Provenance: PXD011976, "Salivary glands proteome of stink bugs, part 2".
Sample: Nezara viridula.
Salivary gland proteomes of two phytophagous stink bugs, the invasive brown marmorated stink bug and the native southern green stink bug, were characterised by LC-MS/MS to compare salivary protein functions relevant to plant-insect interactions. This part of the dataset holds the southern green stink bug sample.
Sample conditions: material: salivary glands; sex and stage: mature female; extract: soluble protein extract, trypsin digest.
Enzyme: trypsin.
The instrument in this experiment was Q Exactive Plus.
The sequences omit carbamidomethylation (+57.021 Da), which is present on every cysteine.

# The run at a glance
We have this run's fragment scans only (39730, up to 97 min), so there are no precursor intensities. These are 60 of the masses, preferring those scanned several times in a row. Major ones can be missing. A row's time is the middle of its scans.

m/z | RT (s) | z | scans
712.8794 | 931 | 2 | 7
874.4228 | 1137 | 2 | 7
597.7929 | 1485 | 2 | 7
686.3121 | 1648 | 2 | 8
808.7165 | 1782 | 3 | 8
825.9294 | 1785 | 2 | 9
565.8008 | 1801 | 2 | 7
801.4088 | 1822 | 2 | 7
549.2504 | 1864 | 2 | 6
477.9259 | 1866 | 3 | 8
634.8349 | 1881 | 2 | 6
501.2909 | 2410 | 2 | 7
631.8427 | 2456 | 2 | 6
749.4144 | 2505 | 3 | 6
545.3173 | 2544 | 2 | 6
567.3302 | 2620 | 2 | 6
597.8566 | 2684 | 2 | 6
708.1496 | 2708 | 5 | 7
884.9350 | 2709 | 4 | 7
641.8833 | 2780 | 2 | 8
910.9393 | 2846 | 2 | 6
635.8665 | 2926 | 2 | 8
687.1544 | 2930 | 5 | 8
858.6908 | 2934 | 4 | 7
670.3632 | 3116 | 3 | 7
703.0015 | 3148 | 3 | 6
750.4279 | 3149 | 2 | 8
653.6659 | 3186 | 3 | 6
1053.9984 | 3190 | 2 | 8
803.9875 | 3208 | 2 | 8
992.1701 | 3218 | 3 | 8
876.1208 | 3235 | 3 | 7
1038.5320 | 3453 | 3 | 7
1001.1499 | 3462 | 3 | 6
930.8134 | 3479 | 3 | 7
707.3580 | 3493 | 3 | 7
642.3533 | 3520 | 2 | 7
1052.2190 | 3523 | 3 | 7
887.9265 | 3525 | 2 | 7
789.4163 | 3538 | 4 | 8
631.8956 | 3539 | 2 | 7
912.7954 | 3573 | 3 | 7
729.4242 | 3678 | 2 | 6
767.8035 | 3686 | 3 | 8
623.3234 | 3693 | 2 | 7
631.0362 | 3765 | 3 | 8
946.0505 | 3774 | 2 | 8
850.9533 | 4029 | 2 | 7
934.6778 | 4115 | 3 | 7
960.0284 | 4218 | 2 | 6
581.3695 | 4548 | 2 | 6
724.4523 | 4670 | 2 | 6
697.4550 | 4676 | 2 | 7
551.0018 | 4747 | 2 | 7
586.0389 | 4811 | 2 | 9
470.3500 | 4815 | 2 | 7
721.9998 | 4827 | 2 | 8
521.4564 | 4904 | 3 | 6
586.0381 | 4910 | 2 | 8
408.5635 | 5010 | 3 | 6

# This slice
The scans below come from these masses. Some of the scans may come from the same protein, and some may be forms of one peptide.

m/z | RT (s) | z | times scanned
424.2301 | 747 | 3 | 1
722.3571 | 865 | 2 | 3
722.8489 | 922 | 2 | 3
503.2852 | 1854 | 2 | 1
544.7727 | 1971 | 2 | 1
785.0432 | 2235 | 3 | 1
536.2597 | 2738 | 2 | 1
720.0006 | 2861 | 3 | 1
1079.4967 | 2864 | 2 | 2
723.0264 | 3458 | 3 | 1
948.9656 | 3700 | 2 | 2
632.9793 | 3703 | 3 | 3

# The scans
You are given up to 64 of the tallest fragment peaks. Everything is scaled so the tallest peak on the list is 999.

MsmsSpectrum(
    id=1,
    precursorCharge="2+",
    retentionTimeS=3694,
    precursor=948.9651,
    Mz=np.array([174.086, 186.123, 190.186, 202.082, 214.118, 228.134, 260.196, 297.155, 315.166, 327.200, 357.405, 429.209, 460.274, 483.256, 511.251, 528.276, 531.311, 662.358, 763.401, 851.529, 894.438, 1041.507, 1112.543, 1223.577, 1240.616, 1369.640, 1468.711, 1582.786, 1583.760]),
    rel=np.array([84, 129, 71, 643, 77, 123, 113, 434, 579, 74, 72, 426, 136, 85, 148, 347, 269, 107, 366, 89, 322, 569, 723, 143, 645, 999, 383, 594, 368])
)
Assignment: NSINVEQAFMTMAAEIK 0.99
Interpreted peaks: 1369.64 y(12); 1112.54 y(10); 1240.62 y(11); 202.08 b(2); 315.17 b(3); 1041.51 y(9); 297.16 b(3)-H2O; 429.21 b(4); 1468.71 y(13); 763.40 y(7); 528.28 b(5); 894.44 y(8); 531.31 y(5); 511.25 b(5)-NH3; 1223.58 y(11)-NH3; 460.27 y(4); 186.12 NV-CO internal; 228.13 IN internal; 260.20 y(2); 662.36 y(6); 174.09 a(2); 214.12 NV internal; 327.20 INV internal

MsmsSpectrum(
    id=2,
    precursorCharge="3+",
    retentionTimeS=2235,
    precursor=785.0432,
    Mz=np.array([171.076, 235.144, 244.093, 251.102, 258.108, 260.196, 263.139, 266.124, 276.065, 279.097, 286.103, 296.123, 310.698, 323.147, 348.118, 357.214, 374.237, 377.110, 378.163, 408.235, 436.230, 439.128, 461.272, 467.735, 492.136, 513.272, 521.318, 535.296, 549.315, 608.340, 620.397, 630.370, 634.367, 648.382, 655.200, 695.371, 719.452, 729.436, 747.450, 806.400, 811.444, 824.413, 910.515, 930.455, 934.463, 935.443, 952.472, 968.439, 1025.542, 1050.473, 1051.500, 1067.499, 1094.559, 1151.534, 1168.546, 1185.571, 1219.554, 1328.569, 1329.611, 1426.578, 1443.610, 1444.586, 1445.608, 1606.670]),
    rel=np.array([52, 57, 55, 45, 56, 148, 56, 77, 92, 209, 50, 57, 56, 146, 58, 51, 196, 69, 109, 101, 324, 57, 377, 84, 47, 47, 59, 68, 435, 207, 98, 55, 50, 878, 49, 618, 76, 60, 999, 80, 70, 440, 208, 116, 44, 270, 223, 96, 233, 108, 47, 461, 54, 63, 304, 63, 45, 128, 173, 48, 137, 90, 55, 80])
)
Assignment: GAHGIIVVYDCTDQESFSNLK 0.99
Interpreted peaks: 747.45 b(8); 648.38 b(7); 695.37 y(6); 1067.50 y(9); 824.41 y(7); 549.32 b(6); 461.27 y(4); 436.23 b(5); 1168.55 y(10); 935.44 y(8)-NH3; 1025.54 b(10); 952.47 y(8); 279.10 YD internal; 910.52 b(9); 608.34 y(5); 374.24 y(3); 260.20 y(2); 323.15 b(4); 1443.61 y(12); 1328.57 y(11); 378.16 VYD internal; 1050.47 y(9)-NH3; 408.24 a(5); 276.07 DC internal; 467.74 y(8)-H2O++; 1606.67 y(13); 806.40 y(7)-H2O; 266.12 b(3); 719.45 a(8); 377.11 DCT internal; 1185.57 b(11); 729.44 b(8)-H2O; 521.32 a(6); 235.14 VY-CO internal; 439.13 YDC internal; 263.14 VY internal; 258.11 QE internal; 630.37 b(7)-H2O; 244.09 DQ internal; 357.21 y(3)-NH3; 1426.58 y(12)-NH3; 513.27 b(10)++; 492.14 DCTD internal; 251.10 YD-CO internal; 934.46 y(8)-H2O

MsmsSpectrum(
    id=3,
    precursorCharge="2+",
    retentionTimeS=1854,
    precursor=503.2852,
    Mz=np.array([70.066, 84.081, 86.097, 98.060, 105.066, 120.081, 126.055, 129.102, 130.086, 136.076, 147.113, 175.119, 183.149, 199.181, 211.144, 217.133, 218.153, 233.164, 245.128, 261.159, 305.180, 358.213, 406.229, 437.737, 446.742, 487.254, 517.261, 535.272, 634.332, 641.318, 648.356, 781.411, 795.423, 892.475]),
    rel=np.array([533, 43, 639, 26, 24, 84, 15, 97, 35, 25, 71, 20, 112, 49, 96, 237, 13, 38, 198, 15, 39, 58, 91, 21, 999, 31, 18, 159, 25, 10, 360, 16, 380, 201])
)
Assignment: IPFIETSAK 0.99
Interpreted peaks: 446.74 y(8)++; 86.10 L/I immonium; 70.07 P immonium; 795.42 y(7); 648.36 y(6); 217.13 PF-CO internal; 892.48 y(8); 245.13 PF internal; 535.27 y(5); 183.15 a(2); 129.10 y(1)-H2O; 211.14 b(2); 406.23 y(4); 120.08 F immonium; 147.11 y(1); 358.21 b(3); 84.08 K-NH3 immonium; 305.18 y(3); 233.16 FI-CO internal; 130.09 y(1)-NH3; 487.25 PFIE internal; 437.74 y(8)-H2O++; 517.26 y(5)-H2O; 261.16 FI internal; 218.15 y(2)

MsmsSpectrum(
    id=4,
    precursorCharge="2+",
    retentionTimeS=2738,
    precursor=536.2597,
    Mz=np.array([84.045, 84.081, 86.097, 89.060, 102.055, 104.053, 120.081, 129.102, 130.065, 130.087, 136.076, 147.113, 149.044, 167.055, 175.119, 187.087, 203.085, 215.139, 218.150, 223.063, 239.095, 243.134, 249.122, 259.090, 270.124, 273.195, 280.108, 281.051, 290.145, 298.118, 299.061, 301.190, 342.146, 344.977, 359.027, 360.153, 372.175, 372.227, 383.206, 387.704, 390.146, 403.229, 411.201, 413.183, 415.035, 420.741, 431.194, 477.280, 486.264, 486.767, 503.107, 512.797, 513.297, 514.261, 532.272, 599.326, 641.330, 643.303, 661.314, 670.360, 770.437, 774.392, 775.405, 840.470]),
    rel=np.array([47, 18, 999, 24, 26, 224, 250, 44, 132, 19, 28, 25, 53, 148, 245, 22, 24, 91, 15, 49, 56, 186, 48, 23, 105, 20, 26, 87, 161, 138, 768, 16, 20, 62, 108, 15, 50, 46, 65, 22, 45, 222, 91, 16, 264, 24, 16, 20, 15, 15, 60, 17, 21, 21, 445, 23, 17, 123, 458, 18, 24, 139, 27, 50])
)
Assignment: [Gln->pyro-Glu]-QWLEEIDR 0.99
Interpreted peaks: 86.10 L/I immonium; 661.31 y(5); 532.27 y(4); 175.12 y(1); 403.23 y(3); 243.13 LE internal; 290.15 y(2); 774.39 y(6); 298.12 b(2); 643.30 y(5)-H2O; 270.12 a(2); 215.14 LE-CO internal; 411.20 b(3); 383.21 a(3); 372.18 LEE internal; 84.05 a(1); 280.11 b(2)-H2O; 102.06 E immonium; 259.09 EE internal; 387.70 y(6)++; 514.26 y(4)-H2O

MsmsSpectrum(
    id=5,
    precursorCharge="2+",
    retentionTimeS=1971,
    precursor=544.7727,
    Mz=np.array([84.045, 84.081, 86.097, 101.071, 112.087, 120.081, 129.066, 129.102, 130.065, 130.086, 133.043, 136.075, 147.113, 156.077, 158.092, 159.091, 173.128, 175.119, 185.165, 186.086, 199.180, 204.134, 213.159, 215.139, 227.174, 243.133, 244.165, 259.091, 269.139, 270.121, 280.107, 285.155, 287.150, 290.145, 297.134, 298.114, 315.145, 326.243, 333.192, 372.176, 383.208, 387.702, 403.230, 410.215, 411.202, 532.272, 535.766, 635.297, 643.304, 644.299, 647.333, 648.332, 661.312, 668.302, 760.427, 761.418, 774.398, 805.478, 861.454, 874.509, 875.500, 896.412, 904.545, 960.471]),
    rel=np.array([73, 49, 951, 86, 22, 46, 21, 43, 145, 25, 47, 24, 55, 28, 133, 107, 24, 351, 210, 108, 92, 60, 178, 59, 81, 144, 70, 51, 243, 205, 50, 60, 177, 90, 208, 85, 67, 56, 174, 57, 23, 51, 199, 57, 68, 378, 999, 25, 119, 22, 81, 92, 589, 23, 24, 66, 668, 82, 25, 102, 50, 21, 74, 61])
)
Against scan 4, the neutral mass is about 17.03 Da heavier. Shared peaks include that scan's y(1), y(2), y(3), y(4), y(5), y(6) and y(6)++. Shifted by that mass: that scan's b(2) to 315.15.
Assignment: QWLEEIDR 0.99
Interpreted peaks: 535.77 precursor-H2O++; 86.10 L/I immonium; 774.40 y(6); 661.31 y(5); 532.27 y(4); 175.12 y(1); 297.13 b(2)-H2O; 403.23 y(3); 287.15 a(2); 243.13 LE internal; 158.09 y(1)-NH3; 643.30 y(5)-H2O; 159.09 W immonium; 290.15 y(2); 101.07 a(1); 298.11 b(2)-NH3; 84.05 E-H2O immonium; 411.20 b(3)-NH3; 315.15 b(2); 960.47 y(7); 215.14 LE-CO internal; 372.18 LEE internal; 410.22 b(3)-H2O; 387.70 y(6)++; 259.09 EE internal; 668.30 b(5)-H2O; 112.09 R-NH3 immonium; 896.41 b(7)-H2O

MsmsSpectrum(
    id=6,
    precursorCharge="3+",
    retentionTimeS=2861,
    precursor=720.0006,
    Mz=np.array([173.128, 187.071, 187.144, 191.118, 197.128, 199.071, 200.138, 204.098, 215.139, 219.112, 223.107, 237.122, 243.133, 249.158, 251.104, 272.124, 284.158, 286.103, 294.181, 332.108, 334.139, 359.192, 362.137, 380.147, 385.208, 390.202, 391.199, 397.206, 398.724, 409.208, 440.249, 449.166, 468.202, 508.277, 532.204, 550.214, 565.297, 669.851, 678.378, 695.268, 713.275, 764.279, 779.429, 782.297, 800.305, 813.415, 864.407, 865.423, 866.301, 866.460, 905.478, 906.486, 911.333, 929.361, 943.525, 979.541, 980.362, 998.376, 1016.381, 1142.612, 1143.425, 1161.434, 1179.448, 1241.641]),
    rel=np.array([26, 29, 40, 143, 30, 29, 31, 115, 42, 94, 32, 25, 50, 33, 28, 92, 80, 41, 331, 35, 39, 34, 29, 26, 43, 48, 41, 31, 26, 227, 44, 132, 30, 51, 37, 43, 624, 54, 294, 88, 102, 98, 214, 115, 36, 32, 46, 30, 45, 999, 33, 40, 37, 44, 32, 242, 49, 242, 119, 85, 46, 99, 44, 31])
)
Assignment: FADDTYSESYISTIGVDFK 0.99
Interpreted peaks: 866.46 y(8); 565.30 y(5); 294.18 y(2); 678.38 y(6); 998.38 b(9)-H2O; 979.54 y(9); 409.21 y(3); 779.43 y(7); 191.12 a(2); 449.17 b(4); 1016.38 b(9); 782.30 b(7)-H2O; 713.28 b(6); 1161.43 b(10)-H2O; 219.11 b(2); 272.12 GVD internal; 695.27 b(6)-H2O; 1142.61 y(10); 508.28 y(4); 1179.45 b(10); 550.21 b(5); 385.21 IGVD internal; 215.14 TI internal; 391.20 y(3)-H2O; 187.14 TI-CO internal; 334.14 b(3); 532.20 b(5)-H2O; 911.33 b(8)-H2O; 800.31 b(7); 332.11 DDT internal; 359.19 STIG internal; 223.11 YS-CO internal; 197.13 TI-H2O internal; 362.14 DTY-H2O internal; 187.07 AD internal; 251.10 YS internal; 380.15 DTY internal

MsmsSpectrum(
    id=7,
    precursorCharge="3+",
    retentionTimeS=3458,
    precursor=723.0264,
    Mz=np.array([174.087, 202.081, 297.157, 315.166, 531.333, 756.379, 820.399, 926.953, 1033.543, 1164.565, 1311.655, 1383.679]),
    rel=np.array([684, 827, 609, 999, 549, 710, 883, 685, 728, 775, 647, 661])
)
Compared with scan 1, this peptide measures about 270.14 Da heavier. Recurring here: scan 1's b(2) and b(3). Moved by the same mass: that scan's y(7) to 1033.54 (y(9) here), y(9) to 1311.66 (y(11) here).
Assignment: NSINVEQAFMTMAAEIKNR 0.90
Interpreted peaks: 315.17 b(3); 820.40 y(14)++; 202.08 b(2); 1033.54 y(9); 926.95 y(16)++; 174.09 a(2); 1311.66 y(11); 297.16 b(3)-H2O

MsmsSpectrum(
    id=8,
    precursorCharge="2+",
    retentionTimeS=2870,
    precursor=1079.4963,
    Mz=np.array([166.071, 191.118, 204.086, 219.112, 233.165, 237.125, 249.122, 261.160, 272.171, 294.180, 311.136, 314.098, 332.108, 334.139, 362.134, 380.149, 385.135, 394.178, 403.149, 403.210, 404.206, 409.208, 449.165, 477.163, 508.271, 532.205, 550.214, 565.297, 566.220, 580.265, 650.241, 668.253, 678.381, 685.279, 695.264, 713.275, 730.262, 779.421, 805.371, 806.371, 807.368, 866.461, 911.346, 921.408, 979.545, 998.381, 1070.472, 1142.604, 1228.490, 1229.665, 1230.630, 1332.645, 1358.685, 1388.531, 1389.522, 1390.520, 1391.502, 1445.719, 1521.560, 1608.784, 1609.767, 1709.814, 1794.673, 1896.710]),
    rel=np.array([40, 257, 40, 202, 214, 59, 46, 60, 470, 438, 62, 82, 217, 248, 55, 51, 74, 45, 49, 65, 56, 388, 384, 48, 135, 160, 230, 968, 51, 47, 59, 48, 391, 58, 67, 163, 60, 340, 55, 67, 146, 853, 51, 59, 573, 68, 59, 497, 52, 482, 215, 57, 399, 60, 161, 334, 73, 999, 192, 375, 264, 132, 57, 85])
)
Same neutral mass as scan 6, in a different charge state and at about the same time. Shared peaks include that scan's y(3), y(4), y(5), y(6), y(7), y(8), y(9) and y(10).
Assignment: FADDTYSESYISTIGVDFK 0.99
Interpreted peaks: 1445.72 y(13); 565.30 y(5); 866.46 y(8); 979.55 y(9); 1142.60 y(10); 294.18 y(2); 1358.69 y(12); 678.38 y(6); 409.21 y(3); 449.17 b(4); 1608.78 y(14); 779.42 y(7); 191.12 a(2); 334.14 b(3); 550.21 b(5); 332.11 DDT internal; 219.11 b(2); 713.28 b(6); 532.21 b(5)-H2O; 508.27 y(4); 1709.81 y(15); 314.10 DDT-H2O internal; 998.38 b(9)-H2O; 695.26 b(6)-H2O; 685.28 a(6); 911.35 b(8)-H2O

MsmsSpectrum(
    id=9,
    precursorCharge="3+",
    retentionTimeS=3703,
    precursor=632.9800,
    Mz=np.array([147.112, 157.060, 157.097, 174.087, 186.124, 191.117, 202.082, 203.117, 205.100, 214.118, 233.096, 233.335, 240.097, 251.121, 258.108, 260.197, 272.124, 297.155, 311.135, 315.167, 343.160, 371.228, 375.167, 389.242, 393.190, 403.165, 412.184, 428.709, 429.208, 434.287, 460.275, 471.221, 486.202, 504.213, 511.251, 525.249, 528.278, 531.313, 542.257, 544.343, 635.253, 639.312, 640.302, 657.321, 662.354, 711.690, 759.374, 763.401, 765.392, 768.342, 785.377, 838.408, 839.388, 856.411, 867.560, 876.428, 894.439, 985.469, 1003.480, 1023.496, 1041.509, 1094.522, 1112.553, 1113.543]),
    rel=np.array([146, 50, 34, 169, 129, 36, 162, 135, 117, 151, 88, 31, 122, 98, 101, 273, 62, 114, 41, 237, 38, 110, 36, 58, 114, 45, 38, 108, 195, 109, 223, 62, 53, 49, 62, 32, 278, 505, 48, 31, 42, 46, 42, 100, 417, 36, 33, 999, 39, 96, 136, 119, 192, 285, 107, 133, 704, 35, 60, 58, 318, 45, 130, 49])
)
Same neutral mass as scan 1, at another charge and at about the same time. The peaks in common include scan 1's y(2), y(4), y(5), y(6), y(7), y(8), y(9) and y(10).
Assignment: NSINVEQAFMTMAAEIK 0.99
Interpreted peaks: 763.40 y(7); 894.44 y(8); 531.31 y(5); 662.35 y(6); 1041.51 y(9); 856.41 b(8); 528.28 b(5); 260.20 y(2); 315.17 b(3); 460.28 y(4); 429.21 b(4); 839.39 b(8)-NH3; 174.09 a(2); 202.08 b(2); 214.12 NV internal; 147.11 y(1); 785.38 b(7); 876.43 y(8)-H2O; 1112.55 y(10); 186.12 NV-CO internal; 240.10 EQ-H2O internal; 838.41 b(8)-H2O; 205.10 MT-CO internal; 297.16 b(3)-H2O; 371.23 y(3)-H2O; 258.11 EQ internal; 657.32 b(6); 768.34 b(7)-NH3; 233.10 MT internal; 511.25 b(5)-NH3; 272.12 AAE internal; 471.22 NVEQ internal; 1003.48 b(9); 389.24 y(3); 1023.50 y(9)-H2O; 639.31 b(6)-H2O; 403.17 MAAE internal; 412.18 b(4)-NH3; 343.16 NVE internal; 375.17 TMAA internal; 985.47 b(9)-H2O

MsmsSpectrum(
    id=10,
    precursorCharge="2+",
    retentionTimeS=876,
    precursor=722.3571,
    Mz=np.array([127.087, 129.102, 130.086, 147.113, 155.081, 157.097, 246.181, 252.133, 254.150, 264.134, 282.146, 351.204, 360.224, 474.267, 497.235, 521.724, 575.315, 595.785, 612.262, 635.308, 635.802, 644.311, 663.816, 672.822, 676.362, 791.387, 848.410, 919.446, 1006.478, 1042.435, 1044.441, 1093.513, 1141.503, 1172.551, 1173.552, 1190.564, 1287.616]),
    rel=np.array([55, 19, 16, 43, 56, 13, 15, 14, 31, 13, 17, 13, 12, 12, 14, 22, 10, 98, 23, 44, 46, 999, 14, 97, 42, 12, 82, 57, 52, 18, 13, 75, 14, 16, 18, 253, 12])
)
Assignment: VGPPSSAGDTTNNVK 0.99
Interpreted peaks: 644.31 y(13)++; 1190.56 y(12); 595.79 y(12)++; 672.82 y(14)++; 848.41 y(8); 1093.51 y(11); 919.45 y(9); 155.08 GP internal; 127.09 GP-CO internal; 1006.48 y(10); 635.80 y(13)-NH3++; 635.31 b(8)-H2O; 147.11 y(1); 676.36 y(6); 254.15 b(3); 129.10 a(2); 1173.55 y(12)-H2O isotope; 282.15 PPS internal; 130.09 y(1)-NH3; 1172.55 y(12)-H2O; 246.18 y(2); 663.82 y(14)-H2O++; 252.13 GPP internal; 497.24 PPSSAG internal; 351.20 b(4); 264.13 PPS-H2O internal; 157.10 b(2); 360.22 y(3); 791.39 y(7); 1287.62 y(13); 474.27 y(4); 575.32 y(5)

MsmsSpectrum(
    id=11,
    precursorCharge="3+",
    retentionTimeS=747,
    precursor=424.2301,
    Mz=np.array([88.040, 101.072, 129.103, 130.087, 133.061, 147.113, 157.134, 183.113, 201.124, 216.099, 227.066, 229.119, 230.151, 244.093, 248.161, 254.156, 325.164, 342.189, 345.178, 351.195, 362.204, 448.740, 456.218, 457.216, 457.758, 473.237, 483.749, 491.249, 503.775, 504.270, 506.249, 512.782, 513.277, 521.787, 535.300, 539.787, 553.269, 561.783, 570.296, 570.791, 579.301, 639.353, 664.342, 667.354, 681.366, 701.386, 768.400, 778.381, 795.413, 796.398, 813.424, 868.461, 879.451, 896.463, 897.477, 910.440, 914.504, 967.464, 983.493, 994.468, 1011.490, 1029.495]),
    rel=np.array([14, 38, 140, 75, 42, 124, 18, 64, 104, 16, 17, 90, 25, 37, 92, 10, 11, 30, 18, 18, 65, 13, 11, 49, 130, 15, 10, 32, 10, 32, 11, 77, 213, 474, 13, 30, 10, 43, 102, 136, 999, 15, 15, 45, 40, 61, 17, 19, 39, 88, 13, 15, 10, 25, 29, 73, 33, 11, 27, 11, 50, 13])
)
Assignment: IDQGRPIENTK 0.99
Interpreted peaks: 579.30 y(10)++; 521.79 y(9)++; 513.28 y(9)-NH3++; 129.10 y(1)-H2O; 570.79 y(10)-NH3++; 457.76 y(8)++; 147.11 y(1); 201.12 a(2); 570.30 b(5); 248.16 y(2); 229.12 b(2); 512.78 y(9)-H2O++; 130.09 y(1)-NH3; 362.20 y(3); 701.39 y(6); 457.22 DQGR internal; 667.35 b(6); 101.07 Q immonium; 244.09 DQ internal; 914.50 y(8); 491.25 y(4); 342.19 y(6)-H2O++; 897.48 y(8)-NH3; 230.15 y(2)-H2O; 351.20 y(6)++; 345.18 y(3)-NH3; 216.10 NT internal; 473.24 y(4)-H2O; 88.04 D immonium; 553.27 b(5)-NH3

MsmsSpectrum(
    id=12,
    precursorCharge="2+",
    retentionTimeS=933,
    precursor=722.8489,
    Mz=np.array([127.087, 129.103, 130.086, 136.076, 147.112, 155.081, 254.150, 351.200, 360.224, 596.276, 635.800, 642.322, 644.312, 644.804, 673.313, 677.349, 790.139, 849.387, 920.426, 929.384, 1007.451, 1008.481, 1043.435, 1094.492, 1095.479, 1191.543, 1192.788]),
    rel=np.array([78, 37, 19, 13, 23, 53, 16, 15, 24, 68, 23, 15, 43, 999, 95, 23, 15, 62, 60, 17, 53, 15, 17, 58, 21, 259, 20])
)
Compared with scan 10, the neutral mass is about 0.98 Da heavier. Recurring here: scan 10's b(3), b(4), y(1) and y(3). Shifted by that mass: scan 10's y(6) to 677.35, y(8) to 849.39, y(9) to 920.43, y(10) to 1007.45, y(11) to 1094.49.
Assignment: VGPPSSAGDTTN[Deamidated]NVK 0.90
Interpreted peaks: 644.80 y(13)++; 1191.54 y(12); 673.31 y(14)++; 127.09 GP-CO internal; 596.28 y(12)++; 849.39 y(8); 920.43 y(9); 1094.49 y(11); 1007.45 y(10); 155.08 GP internal; 129.10 a(2); 360.22 y(3); 635.80 y(13)-H2O++; 147.11 y(1); 677.35 y(6); 130.09 y(1)-NH3; 254.15 b(3); 351.20 b(4)

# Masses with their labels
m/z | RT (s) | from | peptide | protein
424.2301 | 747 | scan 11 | IDQGRPIENTK | Ras-related protein Rab-1A (A0A9P0EBG1)
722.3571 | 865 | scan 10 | VGPPSSAGDTTNNVK | Ras-related protein Rab-1A (A0A9P0EBG1)
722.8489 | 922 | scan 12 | VGPPSSAGDTTN[Deamidated]NVK | Ras-related protein Rab-1A (A0A9P0EBG1)
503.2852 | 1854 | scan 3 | IPFIETSAK | Ras-related protein Rab-1A (A0A9P0EBG1)
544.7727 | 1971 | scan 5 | QWLEEIDR | Ras-related protein Rab-1A (A0A9P0EBG1)
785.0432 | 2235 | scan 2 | GAHGIIVVYDCTDQESFSNLK | Ras-related protein Rab-1A (A0A9P0EBG1)
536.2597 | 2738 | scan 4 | [Gln->pyro-Glu]-QWLEEIDR | Ras-related protein Rab-1A (A0A9P0EBG1)
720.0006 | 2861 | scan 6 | FADDTYSESYISTIGVDFK | Ras-related protein Rab-1A (A0A9P0EBG1)
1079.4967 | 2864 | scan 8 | FADDTYSESYISTIGVDFK | Ras-related protein Rab-1A (A0A9P0EBG1)
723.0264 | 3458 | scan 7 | NSINVEQAFMTMAAEIKNR | Ras-related protein Rab-1A (A0A9P0EBG1)
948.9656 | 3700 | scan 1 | NSINVEQAFMTMAAEIK | Ras-related protein Rab-1A (A0A9P0EBG1)
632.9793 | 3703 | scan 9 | NSINVEQAFMTMAAEIK | Ras-related protein Rab-1A (A0A9P0EBG1)

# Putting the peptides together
- Scans 1, 2, 3, 4, 5, 6, 7, 8, 9, 10, 11 and 12: 8 peptides of Ras-related protein Rab-1A (NEZAVI_LOCUS4836, A0A9P0EBG1). These scans cover residues 28-46, 80-108 and 145-198 of its 202 residues.